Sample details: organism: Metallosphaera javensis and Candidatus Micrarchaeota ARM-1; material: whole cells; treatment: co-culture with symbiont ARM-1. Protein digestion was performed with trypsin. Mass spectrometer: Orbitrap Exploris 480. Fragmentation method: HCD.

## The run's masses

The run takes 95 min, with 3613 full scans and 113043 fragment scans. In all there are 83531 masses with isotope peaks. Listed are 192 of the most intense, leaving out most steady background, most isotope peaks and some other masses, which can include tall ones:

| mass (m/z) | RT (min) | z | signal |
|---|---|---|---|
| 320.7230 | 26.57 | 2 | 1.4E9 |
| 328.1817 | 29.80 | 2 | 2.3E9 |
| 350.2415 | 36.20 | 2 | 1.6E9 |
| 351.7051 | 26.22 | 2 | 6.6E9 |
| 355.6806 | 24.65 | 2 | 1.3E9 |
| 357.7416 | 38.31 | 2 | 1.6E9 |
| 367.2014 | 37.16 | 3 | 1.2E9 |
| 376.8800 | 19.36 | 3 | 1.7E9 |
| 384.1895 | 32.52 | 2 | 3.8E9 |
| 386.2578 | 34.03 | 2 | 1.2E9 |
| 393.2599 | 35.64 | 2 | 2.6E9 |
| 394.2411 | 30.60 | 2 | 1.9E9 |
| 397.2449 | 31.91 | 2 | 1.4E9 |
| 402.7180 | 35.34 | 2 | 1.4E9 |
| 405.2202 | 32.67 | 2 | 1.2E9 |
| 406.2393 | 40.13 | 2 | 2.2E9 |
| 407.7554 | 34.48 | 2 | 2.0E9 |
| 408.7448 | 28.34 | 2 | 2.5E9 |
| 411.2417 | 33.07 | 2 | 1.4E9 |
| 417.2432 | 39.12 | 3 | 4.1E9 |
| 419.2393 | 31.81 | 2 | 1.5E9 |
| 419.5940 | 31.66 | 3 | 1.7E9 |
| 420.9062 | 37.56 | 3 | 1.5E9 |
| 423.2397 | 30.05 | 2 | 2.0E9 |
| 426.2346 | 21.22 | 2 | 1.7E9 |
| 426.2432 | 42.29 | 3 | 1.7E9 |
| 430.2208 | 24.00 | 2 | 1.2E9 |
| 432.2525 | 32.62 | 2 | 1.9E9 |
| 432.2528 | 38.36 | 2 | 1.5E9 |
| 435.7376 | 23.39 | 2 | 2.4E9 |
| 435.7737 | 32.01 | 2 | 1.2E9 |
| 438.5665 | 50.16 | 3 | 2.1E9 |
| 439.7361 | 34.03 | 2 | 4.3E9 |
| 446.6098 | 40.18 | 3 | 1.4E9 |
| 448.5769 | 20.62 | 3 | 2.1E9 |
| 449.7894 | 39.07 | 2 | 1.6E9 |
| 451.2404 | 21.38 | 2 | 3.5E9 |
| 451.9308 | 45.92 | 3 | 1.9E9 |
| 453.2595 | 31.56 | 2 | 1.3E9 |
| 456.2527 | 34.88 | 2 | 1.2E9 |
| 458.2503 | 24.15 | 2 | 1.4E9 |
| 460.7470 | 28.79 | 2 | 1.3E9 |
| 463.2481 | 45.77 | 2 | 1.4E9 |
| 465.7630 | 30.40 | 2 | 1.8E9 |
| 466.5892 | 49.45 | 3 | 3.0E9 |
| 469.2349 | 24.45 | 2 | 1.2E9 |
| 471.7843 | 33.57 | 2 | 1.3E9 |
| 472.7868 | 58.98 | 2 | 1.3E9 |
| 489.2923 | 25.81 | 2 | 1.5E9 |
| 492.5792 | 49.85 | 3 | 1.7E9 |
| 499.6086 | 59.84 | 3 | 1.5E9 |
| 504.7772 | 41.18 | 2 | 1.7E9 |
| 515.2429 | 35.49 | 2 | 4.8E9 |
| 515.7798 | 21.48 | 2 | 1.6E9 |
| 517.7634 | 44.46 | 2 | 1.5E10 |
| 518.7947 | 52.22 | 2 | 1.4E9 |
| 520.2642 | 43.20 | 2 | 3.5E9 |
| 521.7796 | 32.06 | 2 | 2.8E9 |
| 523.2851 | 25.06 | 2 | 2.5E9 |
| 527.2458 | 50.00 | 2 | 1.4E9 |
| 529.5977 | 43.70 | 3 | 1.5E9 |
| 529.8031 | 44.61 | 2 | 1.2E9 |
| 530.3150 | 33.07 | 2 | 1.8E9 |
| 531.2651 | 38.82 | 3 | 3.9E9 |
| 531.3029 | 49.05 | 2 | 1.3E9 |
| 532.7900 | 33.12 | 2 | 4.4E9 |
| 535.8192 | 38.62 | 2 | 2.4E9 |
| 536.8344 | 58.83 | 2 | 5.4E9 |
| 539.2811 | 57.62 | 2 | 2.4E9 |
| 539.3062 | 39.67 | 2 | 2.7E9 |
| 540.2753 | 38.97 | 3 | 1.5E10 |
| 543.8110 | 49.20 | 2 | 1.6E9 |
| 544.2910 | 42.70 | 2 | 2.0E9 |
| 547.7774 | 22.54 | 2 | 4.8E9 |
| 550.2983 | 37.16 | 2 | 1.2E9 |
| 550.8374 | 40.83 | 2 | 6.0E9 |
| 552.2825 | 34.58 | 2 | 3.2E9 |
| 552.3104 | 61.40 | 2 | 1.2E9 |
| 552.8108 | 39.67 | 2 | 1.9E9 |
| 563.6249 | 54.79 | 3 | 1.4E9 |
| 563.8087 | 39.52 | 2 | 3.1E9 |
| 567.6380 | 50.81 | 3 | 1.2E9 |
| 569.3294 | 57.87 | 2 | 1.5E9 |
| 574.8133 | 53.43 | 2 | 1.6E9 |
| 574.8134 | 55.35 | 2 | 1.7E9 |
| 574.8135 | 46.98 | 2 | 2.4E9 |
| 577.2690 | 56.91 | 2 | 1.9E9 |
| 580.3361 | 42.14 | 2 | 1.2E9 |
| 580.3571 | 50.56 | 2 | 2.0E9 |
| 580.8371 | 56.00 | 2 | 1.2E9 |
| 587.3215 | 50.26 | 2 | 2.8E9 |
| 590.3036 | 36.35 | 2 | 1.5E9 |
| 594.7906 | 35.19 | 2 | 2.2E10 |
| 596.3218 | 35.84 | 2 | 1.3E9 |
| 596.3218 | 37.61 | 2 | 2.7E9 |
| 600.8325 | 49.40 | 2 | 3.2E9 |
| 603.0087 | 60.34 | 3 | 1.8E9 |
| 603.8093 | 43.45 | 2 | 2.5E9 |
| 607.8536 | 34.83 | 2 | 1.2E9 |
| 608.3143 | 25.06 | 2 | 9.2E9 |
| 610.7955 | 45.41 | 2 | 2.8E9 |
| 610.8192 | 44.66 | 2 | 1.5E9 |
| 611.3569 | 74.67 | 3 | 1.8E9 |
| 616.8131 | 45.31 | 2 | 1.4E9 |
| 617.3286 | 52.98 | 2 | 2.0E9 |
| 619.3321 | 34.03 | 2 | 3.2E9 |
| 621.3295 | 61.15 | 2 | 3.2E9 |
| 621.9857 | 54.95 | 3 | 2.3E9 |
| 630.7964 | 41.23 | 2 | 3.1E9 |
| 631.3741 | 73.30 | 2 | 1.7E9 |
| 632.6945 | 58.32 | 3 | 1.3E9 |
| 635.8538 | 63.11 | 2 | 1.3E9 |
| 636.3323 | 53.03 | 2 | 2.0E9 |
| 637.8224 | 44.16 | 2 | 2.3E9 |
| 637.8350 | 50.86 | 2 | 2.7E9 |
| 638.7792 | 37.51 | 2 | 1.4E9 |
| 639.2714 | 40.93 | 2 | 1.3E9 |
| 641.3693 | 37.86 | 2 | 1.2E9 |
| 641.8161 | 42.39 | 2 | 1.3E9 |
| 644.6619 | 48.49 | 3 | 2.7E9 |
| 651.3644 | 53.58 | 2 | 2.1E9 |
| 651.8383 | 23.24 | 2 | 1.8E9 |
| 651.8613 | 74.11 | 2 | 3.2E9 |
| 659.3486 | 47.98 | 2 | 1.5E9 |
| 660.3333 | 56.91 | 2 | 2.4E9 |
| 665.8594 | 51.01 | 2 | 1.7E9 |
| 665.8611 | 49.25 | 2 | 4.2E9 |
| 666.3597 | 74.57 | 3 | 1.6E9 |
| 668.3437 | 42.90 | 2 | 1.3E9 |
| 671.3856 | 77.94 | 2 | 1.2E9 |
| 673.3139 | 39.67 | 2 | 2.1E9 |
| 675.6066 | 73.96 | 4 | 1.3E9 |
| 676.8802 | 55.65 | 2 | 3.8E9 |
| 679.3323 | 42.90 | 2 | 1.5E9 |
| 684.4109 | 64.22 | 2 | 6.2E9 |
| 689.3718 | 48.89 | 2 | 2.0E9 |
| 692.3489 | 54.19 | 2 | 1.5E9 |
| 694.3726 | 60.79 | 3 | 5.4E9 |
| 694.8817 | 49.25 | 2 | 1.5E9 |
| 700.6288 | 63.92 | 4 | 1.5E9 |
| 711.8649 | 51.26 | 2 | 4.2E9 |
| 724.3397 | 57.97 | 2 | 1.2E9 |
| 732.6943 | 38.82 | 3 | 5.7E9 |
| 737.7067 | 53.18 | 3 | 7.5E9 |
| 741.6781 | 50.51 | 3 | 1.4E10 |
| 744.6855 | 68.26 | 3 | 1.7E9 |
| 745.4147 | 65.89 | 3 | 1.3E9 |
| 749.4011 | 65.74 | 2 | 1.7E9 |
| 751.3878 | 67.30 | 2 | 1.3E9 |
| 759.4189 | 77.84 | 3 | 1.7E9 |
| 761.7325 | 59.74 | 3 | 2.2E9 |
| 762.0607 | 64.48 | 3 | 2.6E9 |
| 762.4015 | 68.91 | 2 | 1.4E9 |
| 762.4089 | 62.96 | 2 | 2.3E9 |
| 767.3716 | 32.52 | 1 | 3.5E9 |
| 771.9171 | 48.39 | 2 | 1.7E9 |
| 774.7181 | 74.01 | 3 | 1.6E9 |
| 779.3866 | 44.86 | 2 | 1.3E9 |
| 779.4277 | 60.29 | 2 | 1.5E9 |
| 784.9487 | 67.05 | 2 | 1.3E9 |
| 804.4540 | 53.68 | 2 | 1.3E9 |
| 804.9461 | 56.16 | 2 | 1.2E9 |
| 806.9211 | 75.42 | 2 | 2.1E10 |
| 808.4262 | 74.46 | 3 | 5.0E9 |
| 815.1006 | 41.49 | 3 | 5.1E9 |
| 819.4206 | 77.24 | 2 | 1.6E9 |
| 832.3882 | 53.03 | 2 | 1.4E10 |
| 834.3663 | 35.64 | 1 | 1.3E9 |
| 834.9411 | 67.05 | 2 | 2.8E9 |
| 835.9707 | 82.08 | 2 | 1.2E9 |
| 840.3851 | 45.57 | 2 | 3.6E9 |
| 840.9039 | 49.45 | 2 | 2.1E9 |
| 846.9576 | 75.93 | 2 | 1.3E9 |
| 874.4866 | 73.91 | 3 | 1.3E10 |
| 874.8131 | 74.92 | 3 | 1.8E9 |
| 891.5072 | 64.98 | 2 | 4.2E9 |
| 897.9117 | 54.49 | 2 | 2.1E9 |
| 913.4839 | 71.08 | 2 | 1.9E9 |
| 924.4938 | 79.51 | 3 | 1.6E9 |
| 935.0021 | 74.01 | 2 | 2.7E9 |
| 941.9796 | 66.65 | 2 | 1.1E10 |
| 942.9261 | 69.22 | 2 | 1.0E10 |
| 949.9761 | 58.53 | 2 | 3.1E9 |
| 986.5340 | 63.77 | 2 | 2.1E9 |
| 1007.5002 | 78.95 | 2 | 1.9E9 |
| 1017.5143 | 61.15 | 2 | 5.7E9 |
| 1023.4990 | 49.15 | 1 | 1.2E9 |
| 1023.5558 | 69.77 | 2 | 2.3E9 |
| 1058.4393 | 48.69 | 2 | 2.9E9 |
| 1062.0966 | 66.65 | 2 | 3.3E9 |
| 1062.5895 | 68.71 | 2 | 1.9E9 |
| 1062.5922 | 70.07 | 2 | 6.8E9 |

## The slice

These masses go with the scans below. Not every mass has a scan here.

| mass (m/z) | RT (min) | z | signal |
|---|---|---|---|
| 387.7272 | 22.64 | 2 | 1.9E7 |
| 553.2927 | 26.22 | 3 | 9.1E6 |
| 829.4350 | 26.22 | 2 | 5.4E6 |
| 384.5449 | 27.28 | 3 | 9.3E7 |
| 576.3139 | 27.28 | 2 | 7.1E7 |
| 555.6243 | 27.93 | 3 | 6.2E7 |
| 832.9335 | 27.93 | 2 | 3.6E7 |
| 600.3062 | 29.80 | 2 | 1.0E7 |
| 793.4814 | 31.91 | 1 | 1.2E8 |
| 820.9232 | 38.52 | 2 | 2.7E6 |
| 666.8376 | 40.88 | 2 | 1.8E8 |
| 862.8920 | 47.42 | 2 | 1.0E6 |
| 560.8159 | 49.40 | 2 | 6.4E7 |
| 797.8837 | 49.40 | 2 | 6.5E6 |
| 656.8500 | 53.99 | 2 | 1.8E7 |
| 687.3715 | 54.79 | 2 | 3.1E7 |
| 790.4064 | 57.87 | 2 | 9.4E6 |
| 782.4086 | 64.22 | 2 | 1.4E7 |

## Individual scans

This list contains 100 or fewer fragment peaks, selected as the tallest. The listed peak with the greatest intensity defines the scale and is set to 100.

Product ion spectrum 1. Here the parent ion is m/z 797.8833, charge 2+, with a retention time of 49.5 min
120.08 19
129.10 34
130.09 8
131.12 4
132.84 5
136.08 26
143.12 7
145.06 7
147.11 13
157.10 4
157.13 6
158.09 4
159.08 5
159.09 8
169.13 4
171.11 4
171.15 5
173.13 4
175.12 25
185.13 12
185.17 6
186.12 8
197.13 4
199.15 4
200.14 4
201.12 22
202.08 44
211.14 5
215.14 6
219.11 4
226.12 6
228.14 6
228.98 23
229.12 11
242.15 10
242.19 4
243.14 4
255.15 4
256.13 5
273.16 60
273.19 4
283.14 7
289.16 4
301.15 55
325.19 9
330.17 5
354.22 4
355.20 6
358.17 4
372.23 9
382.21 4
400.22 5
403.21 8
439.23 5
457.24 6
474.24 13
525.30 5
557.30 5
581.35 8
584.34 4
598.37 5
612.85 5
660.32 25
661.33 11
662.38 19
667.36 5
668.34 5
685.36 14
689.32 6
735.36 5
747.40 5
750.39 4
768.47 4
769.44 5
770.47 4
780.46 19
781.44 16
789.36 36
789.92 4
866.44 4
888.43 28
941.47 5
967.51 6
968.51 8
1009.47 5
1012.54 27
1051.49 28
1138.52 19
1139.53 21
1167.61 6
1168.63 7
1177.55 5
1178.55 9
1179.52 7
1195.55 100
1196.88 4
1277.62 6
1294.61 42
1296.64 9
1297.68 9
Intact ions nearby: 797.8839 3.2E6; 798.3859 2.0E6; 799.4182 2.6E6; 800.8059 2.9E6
Peptide: SGGVVGSYVEWANNR
Estimated probability: 99%
Assigned peaks:
129.10 → GV-CO internal
136.08 → Imm-Y
145.06 → b2
157.10 → GV internal
158.09 → y1-NH3
159.09 → Imm-W
171.15 → VV-CO internal
175.12 → y1
199.15 → VV internal
201.12 → VE-CO internal
202.08 → b3
229.12 → VE internal
273.16 → a4
283.14 → b4-H2O
289.16 → y2
301.15 → b4
372.23 → a5
382.21 → b5-H2O
400.22 → b5
403.21 → y3
439.23 → b6-H2O
457.24 → b6
474.24 → y4
660.32 → y5
689.32 → b8-H2O
789.36 → y6
888.43 → y7
1051.49 → y8
1138.52 → y9
1139.53 → y9 13C
1177.55 → y10-H2O
1195.55 → y10
1294.61 → y11

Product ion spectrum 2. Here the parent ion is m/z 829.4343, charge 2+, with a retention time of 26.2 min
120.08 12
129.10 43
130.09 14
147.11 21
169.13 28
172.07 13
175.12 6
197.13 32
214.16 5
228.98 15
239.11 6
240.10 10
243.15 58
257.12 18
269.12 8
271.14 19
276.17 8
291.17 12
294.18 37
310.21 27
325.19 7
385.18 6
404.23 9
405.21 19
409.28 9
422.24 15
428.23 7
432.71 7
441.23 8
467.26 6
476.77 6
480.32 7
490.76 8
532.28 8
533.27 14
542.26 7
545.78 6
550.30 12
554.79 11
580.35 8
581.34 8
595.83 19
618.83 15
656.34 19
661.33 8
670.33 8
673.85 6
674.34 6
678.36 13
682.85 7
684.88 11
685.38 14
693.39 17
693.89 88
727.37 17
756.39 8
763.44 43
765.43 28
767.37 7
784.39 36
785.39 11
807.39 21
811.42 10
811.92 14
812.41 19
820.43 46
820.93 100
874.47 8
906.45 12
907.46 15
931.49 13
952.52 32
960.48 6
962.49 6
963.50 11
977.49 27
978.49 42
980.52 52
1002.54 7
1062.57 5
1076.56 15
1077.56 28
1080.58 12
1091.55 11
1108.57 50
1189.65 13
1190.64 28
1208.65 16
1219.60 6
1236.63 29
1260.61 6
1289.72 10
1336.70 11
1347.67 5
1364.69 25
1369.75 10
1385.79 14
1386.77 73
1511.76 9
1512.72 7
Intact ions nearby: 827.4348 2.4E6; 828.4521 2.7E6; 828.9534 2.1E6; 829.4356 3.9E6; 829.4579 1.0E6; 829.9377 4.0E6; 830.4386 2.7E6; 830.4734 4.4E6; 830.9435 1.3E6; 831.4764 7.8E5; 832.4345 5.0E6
Peptide: QLREEAGPVQQQFK
Estimated probability: 99%
Assigned peaks:
120.08 → Imm-F
129.10 → y1-H2O
130.09 → y1-NH3
147.11 → y1
169.13 → PV-CO internal
197.13 → PV internal
214.16 → a2
257.12 → QQ internal
276.17 → y2-H2O
294.18 → y2
325.19 → PVQ internal
385.18 → QQQ internal
404.23 → y3-H2O
405.21 → y3-NH3
422.24 → y3
432.71 → b8-NH3 2+
441.23 → b8 2+
490.76 → b9 2+
532.28 → y4-H2O
533.27 → y4-NH3
545.78 → b10-H2O 2+
550.30 → y4
554.79 → b10 2+
618.83 → b11 2+
656.34 → b5
661.33 → y5-NH3
673.85 → b12-H2O 2+
674.34 → b12-NH3 2+
678.36 → y5
682.85 → b12 2+
727.37 → b6
756.39 → b13 2+
767.37 → b7-NH3
784.39 → b7
820.43 → precursor-H2O 2+
820.93 → precursor-NH3 2+
874.47 → y7
931.49 → y8
952.52 → a9
962.49 → b9-H2O
963.50 → b9-NH3
980.52 → b9
1002.54 → y9
1080.58 → a10
1091.55 → b10-NH3
1108.57 → b10
1219.60 → b11-NH3
1236.63 → b11
1260.61 → y11
1336.70 → a12
1347.67 → b12-NH3
1364.69 → b12
1511.76 → b13
Probably mixed in: GGGVPVLVAVHQNHSGK (2+), giving b3 172.07, b4 271.14, y3 291.17, y4 428.23, b6 467.26, y5 542.26, y6 670.33, y7 807.39, y8 906.45, y9 977.49, y10 1076.56, y11 1189.65

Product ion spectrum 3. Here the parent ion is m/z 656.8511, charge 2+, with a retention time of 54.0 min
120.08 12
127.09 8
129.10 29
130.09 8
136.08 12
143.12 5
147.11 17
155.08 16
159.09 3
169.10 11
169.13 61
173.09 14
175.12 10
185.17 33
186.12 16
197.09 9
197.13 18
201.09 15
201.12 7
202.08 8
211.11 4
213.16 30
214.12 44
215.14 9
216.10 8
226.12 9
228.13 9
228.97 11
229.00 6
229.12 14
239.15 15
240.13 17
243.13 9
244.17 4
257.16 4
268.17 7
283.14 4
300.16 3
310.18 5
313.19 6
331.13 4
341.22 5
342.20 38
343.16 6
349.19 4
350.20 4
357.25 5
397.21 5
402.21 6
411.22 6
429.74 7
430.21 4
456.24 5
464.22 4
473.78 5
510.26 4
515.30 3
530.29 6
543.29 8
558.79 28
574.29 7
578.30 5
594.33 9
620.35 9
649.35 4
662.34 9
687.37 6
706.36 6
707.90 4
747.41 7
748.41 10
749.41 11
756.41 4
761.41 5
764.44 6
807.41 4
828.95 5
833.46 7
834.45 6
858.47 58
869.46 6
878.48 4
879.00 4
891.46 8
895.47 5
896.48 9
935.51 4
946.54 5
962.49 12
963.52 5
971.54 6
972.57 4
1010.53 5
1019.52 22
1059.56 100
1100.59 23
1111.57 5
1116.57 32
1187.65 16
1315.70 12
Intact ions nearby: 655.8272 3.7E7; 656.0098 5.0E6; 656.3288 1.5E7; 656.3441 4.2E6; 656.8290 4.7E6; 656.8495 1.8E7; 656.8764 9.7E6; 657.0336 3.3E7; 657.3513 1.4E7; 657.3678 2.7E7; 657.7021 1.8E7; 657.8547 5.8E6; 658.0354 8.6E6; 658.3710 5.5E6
Peptide: PVPGAGFLYTYK
Estimated probability: 99%
Assigned peaks:
120.08 → Imm-F
129.10 → y1-H2O
130.09 → y1-NH3
136.08 → Imm-Y
147.11 → y1
169.13 → a2
197.13 → b2
226.12 → PGA internal
283.14 → PGAG internal
310.18 → y2
411.22 → y3
430.21 → PGAGF internal
510.26 → y9 2+
543.29 → PGAGFL internal
558.79 → y10 2+
574.29 → y4
687.37 → y5
834.45 → y6
891.46 → y7
962.49 → y8
1019.52 → y9
1116.57 → y10

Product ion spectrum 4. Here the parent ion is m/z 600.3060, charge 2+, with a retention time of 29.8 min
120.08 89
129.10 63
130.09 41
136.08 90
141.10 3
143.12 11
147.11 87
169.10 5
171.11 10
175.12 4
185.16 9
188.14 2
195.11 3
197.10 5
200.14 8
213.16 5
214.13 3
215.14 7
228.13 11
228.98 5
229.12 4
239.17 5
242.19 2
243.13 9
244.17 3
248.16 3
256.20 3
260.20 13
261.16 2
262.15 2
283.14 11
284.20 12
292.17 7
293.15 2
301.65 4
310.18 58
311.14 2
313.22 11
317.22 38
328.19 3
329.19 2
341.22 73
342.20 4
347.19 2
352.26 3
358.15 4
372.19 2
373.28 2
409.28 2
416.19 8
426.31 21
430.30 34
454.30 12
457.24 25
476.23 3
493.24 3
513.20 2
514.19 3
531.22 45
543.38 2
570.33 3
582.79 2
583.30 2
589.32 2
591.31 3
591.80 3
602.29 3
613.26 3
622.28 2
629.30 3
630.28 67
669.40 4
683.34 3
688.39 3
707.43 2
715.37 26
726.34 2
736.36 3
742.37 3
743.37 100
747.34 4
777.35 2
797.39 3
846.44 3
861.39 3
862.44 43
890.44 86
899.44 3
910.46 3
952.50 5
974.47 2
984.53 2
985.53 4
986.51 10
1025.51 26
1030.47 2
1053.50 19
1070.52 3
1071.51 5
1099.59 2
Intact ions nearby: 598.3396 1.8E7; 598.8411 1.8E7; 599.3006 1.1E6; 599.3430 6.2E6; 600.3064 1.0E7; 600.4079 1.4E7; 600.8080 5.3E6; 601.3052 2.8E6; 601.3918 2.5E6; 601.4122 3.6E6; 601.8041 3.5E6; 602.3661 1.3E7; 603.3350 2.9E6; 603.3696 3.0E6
Peptide: GRSDDVIFYK
Estimated probability: 99%
Assigned peaks:
120.08 → Imm-F
129.10 → y1-H2O
130.09 → y1-NH3
136.08 → Imm-Y
147.11 → y1
185.16 → VI-CO internal
197.10 → b2-NH3
213.16 → VI internal
214.13 → b2
261.16 → IF internal
283.14 → FY-CO internal
292.17 → y2-H2O
293.15 → y2-NH3
310.18 → y2
311.14 → FY internal
328.19 → DVI internal
372.19 → b7 2+
416.19 → b4
457.24 → y3
513.20 → b5-H2O
514.19 → b5-NH3
531.22 → b5
570.33 → y4
591.80 → precursor-NH3 2+
602.29 → a6
613.26 → b6-NH3
630.28 → b6
669.40 → y5
715.37 → a7
726.34 → b7-NH3
743.37 → b7
862.44 → a8
890.44 → b8
1025.51 → a9
1053.50 → b9

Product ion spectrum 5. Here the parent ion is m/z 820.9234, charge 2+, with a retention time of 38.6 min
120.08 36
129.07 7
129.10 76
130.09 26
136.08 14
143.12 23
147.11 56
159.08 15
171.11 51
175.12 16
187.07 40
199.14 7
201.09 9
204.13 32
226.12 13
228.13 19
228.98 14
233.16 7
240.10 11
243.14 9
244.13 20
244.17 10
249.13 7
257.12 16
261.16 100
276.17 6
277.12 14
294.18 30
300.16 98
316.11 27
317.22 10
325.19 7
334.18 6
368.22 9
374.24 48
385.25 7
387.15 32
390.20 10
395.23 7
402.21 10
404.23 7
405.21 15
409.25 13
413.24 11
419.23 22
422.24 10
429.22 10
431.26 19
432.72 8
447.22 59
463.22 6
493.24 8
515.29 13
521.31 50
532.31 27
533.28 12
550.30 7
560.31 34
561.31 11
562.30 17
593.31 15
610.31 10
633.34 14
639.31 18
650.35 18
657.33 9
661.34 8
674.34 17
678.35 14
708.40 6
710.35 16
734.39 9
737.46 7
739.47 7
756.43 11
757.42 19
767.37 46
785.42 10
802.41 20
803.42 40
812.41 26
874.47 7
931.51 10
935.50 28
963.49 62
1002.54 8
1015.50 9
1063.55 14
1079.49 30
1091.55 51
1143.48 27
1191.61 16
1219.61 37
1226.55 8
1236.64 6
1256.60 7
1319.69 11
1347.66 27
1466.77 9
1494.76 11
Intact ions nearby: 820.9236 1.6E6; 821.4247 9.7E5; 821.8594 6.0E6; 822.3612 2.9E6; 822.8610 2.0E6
Relative to scan 2, this peptide measures about 17.02 Da lighter. The peaks in common include that scan's y1, y2, y3, y4, y5, y7 and y9. Moved by the same mass, divided by the ion's charge: scan 2's b5 to 639.31, b6 to 710.35, b7 to 767.37, b8 2+ to 432.72, b9 to 963.49.
Peptide: [-17.0265]-QLREEAGPVQQQFK
Estimated probability: 99%
Assigned peaks:
120.08 → Imm-F
129.10 → y1-H2O
130.09 → y1-NH3
147.11 → y1
226.12 → AGP internal
276.17 → y2-H2O
294.18 → y2
325.19 → PVQ internal
387.15 → EEAG internal
404.23 → y3-H2O
405.21 → y3-NH3
422.24 → y3
432.72 → b8 2+
493.24 → b4-NH3
533.28 → y4-NH3
550.30 → y4
610.31 → b11 2+
639.31 → b5
661.34 → y5-NH3
674.34 → b12 2+
678.35 → y5
710.35 → b6
767.37 → b7
812.41 → precursor-NH3 2+
874.47 → y7
931.51 → y8
935.50 → a9
963.49 → b9
1002.54 → y9
1063.55 → a10
1091.55 → b10
1191.61 → a11
1219.61 → b11
1347.66 → b12
1494.76 → b13

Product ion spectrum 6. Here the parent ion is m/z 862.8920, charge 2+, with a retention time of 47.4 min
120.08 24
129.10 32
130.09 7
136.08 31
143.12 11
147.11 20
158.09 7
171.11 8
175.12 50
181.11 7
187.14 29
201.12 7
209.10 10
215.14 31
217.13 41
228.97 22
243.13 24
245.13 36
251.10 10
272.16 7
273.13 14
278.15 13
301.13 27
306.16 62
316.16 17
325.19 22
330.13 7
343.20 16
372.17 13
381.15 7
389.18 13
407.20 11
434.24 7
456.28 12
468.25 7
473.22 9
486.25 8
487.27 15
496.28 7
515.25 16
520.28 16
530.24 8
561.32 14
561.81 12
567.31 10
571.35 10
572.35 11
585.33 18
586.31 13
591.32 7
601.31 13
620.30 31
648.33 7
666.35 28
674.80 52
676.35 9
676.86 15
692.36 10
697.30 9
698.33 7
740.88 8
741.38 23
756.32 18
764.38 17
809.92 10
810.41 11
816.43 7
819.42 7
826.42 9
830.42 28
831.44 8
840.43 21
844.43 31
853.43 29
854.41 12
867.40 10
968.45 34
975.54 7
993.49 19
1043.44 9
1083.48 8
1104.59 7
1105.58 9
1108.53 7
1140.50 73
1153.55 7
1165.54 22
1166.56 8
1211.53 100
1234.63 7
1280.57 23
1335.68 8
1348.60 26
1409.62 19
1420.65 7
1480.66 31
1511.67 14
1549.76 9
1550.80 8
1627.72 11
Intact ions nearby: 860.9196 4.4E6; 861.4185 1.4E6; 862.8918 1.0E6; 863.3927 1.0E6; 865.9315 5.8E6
Peptide: PFAEDGDYEADQVIR
Estimated probability: 99%
Assigned peaks:
120.08 → Imm-F
136.08 → Imm-Y
158.09 → y1-NH3
175.12 → y1
217.13 → a2
245.13 → b2
316.16 → b3
993.49 → y8
1108.53 → y9
1165.54 → y10
1280.57 → y11
1409.62 → y12
1480.66 → y13
1627.72 → y14

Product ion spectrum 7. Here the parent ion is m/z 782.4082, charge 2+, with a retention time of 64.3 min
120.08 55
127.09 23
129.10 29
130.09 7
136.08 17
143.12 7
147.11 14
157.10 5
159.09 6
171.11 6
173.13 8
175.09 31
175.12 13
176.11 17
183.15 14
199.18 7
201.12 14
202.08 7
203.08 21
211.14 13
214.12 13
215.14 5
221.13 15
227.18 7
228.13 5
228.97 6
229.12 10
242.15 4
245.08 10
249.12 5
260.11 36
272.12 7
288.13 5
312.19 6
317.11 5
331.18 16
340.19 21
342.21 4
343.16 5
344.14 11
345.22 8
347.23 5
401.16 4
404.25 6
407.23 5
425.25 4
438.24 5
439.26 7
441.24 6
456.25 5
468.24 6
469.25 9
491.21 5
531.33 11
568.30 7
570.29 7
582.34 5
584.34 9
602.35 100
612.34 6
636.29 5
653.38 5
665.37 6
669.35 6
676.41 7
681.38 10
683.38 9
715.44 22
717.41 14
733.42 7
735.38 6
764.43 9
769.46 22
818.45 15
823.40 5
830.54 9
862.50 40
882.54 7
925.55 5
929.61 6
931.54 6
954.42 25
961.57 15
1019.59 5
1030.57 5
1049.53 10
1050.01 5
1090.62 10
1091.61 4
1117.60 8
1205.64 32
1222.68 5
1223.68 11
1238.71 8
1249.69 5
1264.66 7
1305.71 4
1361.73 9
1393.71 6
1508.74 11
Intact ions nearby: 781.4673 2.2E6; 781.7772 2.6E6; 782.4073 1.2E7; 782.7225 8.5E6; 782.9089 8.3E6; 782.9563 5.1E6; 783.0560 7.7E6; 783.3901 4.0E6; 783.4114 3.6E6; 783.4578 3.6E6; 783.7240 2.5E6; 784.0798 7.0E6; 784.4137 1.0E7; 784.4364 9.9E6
Peptide: no reliable match

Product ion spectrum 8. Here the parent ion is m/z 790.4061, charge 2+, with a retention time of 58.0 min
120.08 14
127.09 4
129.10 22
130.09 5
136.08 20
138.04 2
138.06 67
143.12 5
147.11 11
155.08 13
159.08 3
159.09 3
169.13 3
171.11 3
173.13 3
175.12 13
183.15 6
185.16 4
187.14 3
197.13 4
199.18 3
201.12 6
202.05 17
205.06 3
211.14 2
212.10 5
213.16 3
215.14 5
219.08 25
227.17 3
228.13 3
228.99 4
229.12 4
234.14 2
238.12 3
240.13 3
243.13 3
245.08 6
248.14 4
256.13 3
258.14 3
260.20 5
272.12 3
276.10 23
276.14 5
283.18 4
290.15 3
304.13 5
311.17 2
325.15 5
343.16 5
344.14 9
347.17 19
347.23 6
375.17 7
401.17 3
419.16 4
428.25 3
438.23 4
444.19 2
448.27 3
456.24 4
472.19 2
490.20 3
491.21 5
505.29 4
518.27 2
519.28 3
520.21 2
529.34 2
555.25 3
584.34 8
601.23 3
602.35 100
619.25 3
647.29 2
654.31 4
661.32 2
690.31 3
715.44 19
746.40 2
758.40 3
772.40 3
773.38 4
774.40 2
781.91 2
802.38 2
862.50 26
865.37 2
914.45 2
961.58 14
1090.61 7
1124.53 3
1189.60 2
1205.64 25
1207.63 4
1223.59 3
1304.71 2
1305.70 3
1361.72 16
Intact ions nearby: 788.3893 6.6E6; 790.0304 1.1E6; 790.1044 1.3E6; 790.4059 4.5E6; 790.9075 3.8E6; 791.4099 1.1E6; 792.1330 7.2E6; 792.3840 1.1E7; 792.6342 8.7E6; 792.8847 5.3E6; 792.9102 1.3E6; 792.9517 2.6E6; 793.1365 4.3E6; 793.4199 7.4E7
Peptide: unidentified

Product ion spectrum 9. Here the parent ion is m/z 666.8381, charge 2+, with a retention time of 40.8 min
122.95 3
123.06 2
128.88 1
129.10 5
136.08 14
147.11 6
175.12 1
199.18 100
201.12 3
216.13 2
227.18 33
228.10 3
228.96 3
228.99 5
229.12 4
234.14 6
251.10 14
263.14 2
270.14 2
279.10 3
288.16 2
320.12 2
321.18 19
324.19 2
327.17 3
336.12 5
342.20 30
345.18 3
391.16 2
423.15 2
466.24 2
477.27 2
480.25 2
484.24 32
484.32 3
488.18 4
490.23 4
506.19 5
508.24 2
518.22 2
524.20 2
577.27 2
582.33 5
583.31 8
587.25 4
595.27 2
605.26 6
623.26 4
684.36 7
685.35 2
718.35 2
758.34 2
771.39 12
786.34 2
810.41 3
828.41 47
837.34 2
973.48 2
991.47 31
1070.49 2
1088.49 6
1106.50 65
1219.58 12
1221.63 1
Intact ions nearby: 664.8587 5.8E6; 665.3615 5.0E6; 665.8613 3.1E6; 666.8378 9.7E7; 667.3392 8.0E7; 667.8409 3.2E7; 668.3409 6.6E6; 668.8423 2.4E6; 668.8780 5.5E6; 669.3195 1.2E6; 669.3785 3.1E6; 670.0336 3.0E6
Peptide: LLDYGSTVYSSK
Estimated probability: 99%
Assigned peaks:
129.10 → y1-H2O
136.08 → Imm-Y
147.11 → y1
199.18 → a2
201.12 → TV internal
216.13 → y2-H2O
227.18 → b2
229.12 → LD internal
234.14 → y2
251.10 → YS internal
279.10 → DY internal
321.18 → y3
324.19 → b3-H2O
336.12 → DYG internal
342.20 → b3
345.18 → GSTV internal
423.15 → DYGS internal
484.24 → y4
583.31 → y5
684.36 → y6
771.39 → y7
828.41 → y8
991.47 → y9
1088.49 → y10-H2O
1106.50 → y10
1219.58 → y11

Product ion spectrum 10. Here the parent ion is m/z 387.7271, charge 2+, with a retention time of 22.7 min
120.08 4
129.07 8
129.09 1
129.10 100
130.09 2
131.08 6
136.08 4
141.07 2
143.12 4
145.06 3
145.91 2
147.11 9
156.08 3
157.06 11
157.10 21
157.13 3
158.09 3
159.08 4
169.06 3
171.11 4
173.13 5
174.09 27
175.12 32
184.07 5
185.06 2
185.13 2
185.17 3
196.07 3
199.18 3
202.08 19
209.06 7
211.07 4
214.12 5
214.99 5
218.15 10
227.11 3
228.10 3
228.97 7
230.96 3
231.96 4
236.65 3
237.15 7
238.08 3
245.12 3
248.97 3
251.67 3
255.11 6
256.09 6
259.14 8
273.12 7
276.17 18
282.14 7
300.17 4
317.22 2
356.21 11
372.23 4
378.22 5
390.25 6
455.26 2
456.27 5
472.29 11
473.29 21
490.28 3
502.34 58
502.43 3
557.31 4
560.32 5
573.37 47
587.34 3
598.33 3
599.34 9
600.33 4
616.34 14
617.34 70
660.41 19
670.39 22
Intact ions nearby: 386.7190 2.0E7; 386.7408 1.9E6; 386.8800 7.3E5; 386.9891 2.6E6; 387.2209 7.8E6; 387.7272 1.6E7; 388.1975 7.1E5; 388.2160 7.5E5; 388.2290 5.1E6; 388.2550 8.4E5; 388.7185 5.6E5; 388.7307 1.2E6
Peptide: NSALLTR
Estimated probability: 95%
Assigned peaks:
158.09 → y1-NH3
174.09 → a2
175.12 → y1
184.07 → b2-H2O
185.06 → b2-NH3
202.08 → b2
245.12 → a3
251.67 → y4 2+
255.11 → b3-H2O
256.09 → b3-NH3
259.14 → y2-NH3
273.12 → b3
276.17 → y2
372.23 → y3-NH3
502.34 → y4
573.37 → y5
600.33 → b6
660.41 → y6

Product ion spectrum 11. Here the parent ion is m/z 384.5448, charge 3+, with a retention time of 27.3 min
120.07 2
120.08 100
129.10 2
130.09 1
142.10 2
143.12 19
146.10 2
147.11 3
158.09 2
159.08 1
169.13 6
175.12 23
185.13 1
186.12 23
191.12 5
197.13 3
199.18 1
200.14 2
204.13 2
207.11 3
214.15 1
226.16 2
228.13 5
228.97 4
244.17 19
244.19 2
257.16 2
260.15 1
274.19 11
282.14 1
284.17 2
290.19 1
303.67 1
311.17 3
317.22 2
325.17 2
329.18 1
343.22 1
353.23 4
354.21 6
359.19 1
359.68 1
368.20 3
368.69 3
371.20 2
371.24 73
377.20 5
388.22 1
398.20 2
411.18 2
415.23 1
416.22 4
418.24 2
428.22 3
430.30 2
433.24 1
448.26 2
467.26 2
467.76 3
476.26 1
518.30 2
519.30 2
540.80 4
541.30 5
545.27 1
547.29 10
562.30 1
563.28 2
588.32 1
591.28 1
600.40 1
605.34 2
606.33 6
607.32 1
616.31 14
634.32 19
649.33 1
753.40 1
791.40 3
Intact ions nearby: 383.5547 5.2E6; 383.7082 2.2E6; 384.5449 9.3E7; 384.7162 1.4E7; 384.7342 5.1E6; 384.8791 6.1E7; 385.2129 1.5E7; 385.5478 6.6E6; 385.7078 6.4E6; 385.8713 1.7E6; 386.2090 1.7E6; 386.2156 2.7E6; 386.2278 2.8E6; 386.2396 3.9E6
Peptide: AFK[+14.0157]GESFPVR
Estimated probability: 90%
Assigned peaks:
120.08 → Imm-F
158.09 → y1-NH3
169.13 → PV-CO internal
175.12 → y1
186.12 → y3 2+
191.12 → a2
197.13 → PV internal
200.14 → K[+14.0157]G internal
257.16 → y2-NH3
274.19 → y2
290.19 → FK[+14.0157] internal
311.17 → K[+14.0157]GE-H2O internal
329.18 → K[+14.0157]GE internal
343.22 → b3-H2O
353.23 → y3-H2O
354.21 → y3-NH3
371.24 → y3
416.22 → K[+14.0157]GES internal
418.24 → b4
467.26 → y8 2+
467.76 → y8 2+ 13C
518.30 → y4
540.80 → y9 2+
541.30 → y9 2+ 13C
547.29 → b5
588.32 → y5-NH3
605.34 → y5
606.33 → a6
616.31 → b6-H2O
634.32 → b6
791.40 → y7

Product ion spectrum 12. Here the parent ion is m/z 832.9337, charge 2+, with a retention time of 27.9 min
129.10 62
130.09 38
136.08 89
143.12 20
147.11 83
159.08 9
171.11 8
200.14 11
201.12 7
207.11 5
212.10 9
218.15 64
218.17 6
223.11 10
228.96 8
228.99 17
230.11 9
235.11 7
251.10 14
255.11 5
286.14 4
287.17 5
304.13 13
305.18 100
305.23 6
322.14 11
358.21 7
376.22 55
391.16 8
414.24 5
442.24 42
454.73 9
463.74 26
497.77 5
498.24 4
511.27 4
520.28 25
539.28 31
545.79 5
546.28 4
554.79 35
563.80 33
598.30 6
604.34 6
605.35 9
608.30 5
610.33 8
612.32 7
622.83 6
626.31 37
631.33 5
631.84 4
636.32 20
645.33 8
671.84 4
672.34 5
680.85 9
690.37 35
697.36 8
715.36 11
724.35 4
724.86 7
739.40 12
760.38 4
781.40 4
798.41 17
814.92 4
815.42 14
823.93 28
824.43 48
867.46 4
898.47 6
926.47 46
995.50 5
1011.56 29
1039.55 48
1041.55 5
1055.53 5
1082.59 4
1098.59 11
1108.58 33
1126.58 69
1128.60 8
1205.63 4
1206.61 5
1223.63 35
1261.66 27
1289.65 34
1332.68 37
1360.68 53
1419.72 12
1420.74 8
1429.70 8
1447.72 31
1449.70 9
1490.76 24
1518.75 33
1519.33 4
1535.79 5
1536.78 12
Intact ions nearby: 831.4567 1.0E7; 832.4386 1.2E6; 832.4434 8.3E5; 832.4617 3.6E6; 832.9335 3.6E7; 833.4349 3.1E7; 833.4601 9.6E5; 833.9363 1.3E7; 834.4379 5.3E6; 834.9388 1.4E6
Peptide: GIDRPASTQLSYASAK
Estimated probability: 95%
Assigned peaks:
129.10 → y1-H2O
130.09 → y1-NH3
136.08 → Imm-Y
143.12 → a2
147.11 → y1
159.08 → AS internal
171.11 → b2
200.14 → y2-H2O
201.12 → y2-NH3
207.11 → YA-CO internal
212.10 → TQ-H2O internal
218.15 → y2
223.11 → SY-CO internal
230.11 → TQ internal
235.11 → YA internal
251.10 → SY internal
286.14 → b3
287.17 → y3-H2O
304.13 → SYA-H2O internal
305.18 → y3
322.14 → SYA internal
358.21 → y4-H2O
376.22 → y4
442.24 → b4
454.73 → b9-H2O 2+
463.74 → b9 2+
511.27 → b10-H2O 2+
520.28 → b10 2+
539.28 → y5
554.79 → b11-H2O 2+
563.80 → b11 2+
608.30 → y6-H2O
610.33 → b6
612.32 → y12 2+
626.31 → y6
636.32 → b12-H2O 2+
645.33 → b12 2+
671.84 → b13-H2O 2+
672.34 → b13-NH3 2+
680.85 → b13 2+
690.37 → y13 2+
697.36 → b7
715.36 → b14-H2O 2+
724.35 → b14 2+
739.40 → y7
798.41 → b8
823.93 → precursor-H2O 2+
824.43 → precursor-NH3 2+
867.46 → y8
898.47 → a9
926.47 → b9
1011.56 → a10
1039.55 → b10
1055.53 → y10
1098.59 → a11
1108.58 → b11-H2O
1126.58 → b11
1205.63 → y12-H2O
1206.61 → y12-NH3
1223.63 → y12
1261.66 → a12
1289.65 → b12
1332.68 → a13
1360.68 → b13
1419.72 → a14
1429.70 → b14-H2O
1447.72 → b14
1490.76 → a15
1518.75 → b15

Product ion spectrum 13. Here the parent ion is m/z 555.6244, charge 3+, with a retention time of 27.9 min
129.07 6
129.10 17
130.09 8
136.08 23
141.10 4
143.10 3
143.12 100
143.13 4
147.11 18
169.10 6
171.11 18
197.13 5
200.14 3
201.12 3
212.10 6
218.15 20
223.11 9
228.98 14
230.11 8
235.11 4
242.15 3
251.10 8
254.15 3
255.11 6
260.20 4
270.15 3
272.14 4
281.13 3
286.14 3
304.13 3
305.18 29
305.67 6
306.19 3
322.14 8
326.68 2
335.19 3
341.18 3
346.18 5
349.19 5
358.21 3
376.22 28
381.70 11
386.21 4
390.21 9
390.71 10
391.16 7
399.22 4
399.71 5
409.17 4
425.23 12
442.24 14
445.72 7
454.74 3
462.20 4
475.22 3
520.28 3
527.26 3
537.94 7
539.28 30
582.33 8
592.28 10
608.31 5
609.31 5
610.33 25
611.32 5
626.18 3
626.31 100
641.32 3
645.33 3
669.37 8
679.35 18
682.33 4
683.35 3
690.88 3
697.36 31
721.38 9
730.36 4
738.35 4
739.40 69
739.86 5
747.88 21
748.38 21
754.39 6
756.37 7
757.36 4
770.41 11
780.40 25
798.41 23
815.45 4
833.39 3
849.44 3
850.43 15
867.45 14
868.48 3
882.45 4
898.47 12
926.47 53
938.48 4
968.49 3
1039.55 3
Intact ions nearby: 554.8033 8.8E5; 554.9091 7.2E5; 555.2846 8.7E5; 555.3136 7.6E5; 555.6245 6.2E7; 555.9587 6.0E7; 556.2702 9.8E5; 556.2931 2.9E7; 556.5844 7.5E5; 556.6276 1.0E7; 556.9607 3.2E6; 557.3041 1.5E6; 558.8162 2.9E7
Same neutral mass as scan 12, at another charge and at about the same time. Shared peaks include scan 12's y1, y2, y3, y4, y5, y6, y7 and y8.
Peptide: GIDRPASTQLSYASAK
Estimated probability: 99%
Assigned peaks:
129.10 → y1-H2O
130.09 → y1-NH3
136.08 → Imm-Y
141.10 → PA-CO internal
143.12 → a2
147.11 → y1
169.10 → PA internal
171.11 → b2
200.14 → y2-H2O
201.12 → y2-NH3
212.10 → TQ-H2O internal
218.15 → y2
223.11 → SY-CO internal
230.11 → TQ internal
235.11 → YA internal
242.15 → QL internal
251.10 → SY internal
270.15 → b5 2+
272.14 → DR internal
286.14 → b3
304.13 → SYA-H2O internal
305.18 → y3
305.67 → b6 2+
322.14 → SYA internal
349.19 → b7 2+
358.21 → y4-H2O
376.22 → y4
390.71 → b8-H2O 2+
399.71 → b8 2+
409.17 → SYAS internal
425.23 → y8-H2O 2+
442.24 → b4
454.74 → b9-H2O 2+
520.28 → b10 2+
539.28 → y5
582.33 → a6
608.31 → y6-H2O
610.33 → b6
626.31 → y6
645.33 → b12 2+
669.37 → a7
679.35 → b7-H2O
697.36 → b7
721.38 → y7-H2O
739.40 → y7
747.88 → y14 2+
748.38 → y14 2+ 13C
770.41 → a8
780.40 → b8-H2O
798.41 → b8
849.44 → y8-H2O
850.43 → y8-NH3
867.45 → y8
898.47 → a9
926.47 → b9
1039.55 → b10

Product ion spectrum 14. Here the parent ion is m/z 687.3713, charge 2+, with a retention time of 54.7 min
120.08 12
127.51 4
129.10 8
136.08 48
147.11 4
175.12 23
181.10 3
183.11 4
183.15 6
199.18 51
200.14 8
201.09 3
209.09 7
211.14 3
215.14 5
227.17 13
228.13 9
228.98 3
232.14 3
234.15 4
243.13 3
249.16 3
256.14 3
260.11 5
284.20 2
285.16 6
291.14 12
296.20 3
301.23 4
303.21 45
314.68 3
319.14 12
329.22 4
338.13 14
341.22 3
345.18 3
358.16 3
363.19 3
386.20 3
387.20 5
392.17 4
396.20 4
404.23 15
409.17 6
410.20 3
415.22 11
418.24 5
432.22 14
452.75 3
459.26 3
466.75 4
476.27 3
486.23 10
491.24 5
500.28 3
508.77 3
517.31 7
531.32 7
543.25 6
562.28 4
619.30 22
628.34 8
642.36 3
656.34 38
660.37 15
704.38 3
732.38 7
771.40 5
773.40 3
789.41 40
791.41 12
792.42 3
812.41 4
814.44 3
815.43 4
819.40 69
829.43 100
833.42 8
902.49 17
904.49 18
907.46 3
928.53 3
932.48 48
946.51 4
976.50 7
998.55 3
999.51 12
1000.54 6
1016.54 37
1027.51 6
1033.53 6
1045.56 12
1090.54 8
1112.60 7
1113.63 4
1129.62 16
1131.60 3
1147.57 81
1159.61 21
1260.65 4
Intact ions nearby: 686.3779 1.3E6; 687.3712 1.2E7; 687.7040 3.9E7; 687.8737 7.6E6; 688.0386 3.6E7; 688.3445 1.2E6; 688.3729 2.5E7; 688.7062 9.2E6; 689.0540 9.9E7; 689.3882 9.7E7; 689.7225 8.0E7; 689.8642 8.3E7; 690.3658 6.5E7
Peptide: IIGGGFPIGAVC[+57.0215]GR
Estimated probability: 99%
Assigned peaks:
120.08 → Imm-F
175.12 → y1
199.18 → a2
227.17 → b2
228.13 → IGG internal
232.14 → y2
284.20 → b3
285.16 → IGGG internal
319.14 → GGGF internal
341.22 → b4
392.17 → y3
415.22 → y8 2+
491.24 → y4
562.28 → y5
619.30 → y6
642.36 → b7
732.38 → y7
812.41 → y8-NH3
829.43 → y8
976.50 → y9
1033.53 → y10
1090.54 → y11
1147.57 → y12
1260.65 → y13

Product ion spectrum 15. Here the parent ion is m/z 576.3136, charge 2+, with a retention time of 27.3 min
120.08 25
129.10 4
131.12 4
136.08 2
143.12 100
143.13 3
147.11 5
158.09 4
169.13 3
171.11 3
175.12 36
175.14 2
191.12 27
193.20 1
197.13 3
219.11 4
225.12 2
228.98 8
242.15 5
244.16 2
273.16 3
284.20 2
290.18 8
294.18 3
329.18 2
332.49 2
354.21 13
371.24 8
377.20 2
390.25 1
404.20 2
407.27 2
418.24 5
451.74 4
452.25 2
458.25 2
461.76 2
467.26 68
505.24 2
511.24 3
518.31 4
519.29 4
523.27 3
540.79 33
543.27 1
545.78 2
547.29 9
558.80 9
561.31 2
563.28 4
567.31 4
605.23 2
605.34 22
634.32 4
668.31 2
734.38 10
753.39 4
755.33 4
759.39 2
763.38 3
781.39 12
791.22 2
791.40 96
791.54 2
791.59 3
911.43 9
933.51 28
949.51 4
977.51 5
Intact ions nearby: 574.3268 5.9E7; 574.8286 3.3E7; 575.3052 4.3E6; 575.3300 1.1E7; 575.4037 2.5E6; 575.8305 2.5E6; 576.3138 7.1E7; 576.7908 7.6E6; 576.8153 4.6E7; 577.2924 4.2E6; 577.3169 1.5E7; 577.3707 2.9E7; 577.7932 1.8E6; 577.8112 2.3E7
Same neutral mass as scan 11, at another charge and at about the same time. The peaks in common include scan 11's b6, y1, y3, y4, y5, y7, y8 2+ and y9 2+.
Peptide: AFK[+14.0157]GESFPVR
Estimated probability: 90%
Assigned peaks:
120.08 → Imm-F
158.09 → y1-NH3
169.13 → PV-CO internal
175.12 → y1
191.12 → a2
197.13 → PV internal
219.11 → b2
290.18 → FK[+14.0157] internal
329.18 → K[+14.0157]GE internal
354.21 → y3-NH3
371.24 → y3
418.24 → b4
458.25 → y8-H2O 2+
467.26 → y8 2+
518.31 → y4
519.29 → a5
540.79 → y9 2+
547.29 → b5
567.31 → precursor-H2O 2+
605.34 → y5
634.32 → b6
734.38 → y6
753.39 → a7
763.38 → b7-H2O
781.39 → b7
791.40 → y7
933.51 → y8
949.51 → a9
977.51 → b9

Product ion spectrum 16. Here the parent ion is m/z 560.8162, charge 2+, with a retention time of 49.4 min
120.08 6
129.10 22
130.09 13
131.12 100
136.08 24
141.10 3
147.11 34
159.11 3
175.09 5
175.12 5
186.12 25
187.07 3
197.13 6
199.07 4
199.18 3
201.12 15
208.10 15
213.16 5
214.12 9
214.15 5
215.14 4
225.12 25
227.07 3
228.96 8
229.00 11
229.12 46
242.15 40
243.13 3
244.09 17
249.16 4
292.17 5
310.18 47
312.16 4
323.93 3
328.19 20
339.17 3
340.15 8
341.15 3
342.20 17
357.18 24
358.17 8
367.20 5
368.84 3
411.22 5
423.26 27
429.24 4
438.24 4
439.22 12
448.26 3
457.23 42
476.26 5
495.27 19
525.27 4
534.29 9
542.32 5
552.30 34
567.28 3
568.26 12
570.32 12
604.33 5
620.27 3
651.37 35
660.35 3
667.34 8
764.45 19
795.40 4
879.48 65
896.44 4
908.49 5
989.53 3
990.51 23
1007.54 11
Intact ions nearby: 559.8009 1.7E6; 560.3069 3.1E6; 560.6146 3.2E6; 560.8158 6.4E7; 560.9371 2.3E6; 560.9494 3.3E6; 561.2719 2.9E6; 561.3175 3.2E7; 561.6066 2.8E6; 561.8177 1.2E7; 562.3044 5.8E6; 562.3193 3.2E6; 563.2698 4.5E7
Peptide: LQDIVELYK
Estimated probability: 99%
Assigned peaks:
129.10 → y1-H2O
130.09 → y1-NH3
136.08 → Imm-Y
147.11 → y1
201.12 → DI-CO internal
213.16 → IV internal
214.15 → a2
225.12 → b2-NH3
229.12 → DI internal
242.15 → b2
244.09 → QD internal
292.17 → y2-H2O
310.18 → y2
328.19 → DIV internal
340.15 → b3-NH3
342.20 → IVE internal
357.18 → b3
423.26 → y3
457.23 → DIVE internal
495.27 → y8-H2O 2+
534.29 → y4-H2O
552.30 → y4
651.37 → y5
764.45 → y6
879.48 → y7
989.53 → y8-H2O
990.51 → y8-NH3
1007.54 → y8

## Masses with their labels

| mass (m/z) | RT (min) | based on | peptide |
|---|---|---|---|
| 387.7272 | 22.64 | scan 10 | NSALLTR |
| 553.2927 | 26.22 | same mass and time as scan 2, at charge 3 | QLREEAGPVQQQFK |
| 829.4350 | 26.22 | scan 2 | QLREEAGPVQQQFK |
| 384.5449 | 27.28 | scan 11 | AFK[+14.0157]GESFPVR |
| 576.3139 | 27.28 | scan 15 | AFK[+14.0157]GESFPVR |
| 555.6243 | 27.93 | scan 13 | GIDRPASTQLSYASAK |
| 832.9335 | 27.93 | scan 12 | GIDRPASTQLSYASAK |
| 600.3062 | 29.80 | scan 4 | GRSDDVIFYK |
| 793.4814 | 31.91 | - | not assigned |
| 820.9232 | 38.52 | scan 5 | [-17.0265]-QLREEAGPVQQQFK |
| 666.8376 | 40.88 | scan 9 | LLDYGSTVYSSK |
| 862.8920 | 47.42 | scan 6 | PFAEDGDYEADQVIR |
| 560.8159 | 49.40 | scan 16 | LQDIVELYK |
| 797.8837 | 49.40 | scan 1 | SGGVVGSYVEWANNR |
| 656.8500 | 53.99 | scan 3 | PVPGAGFLYTYK |
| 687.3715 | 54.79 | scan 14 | IIGGGFPIGAVC[+57.0215]GR |
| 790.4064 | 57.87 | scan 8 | not assigned |
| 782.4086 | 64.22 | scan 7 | not assigned |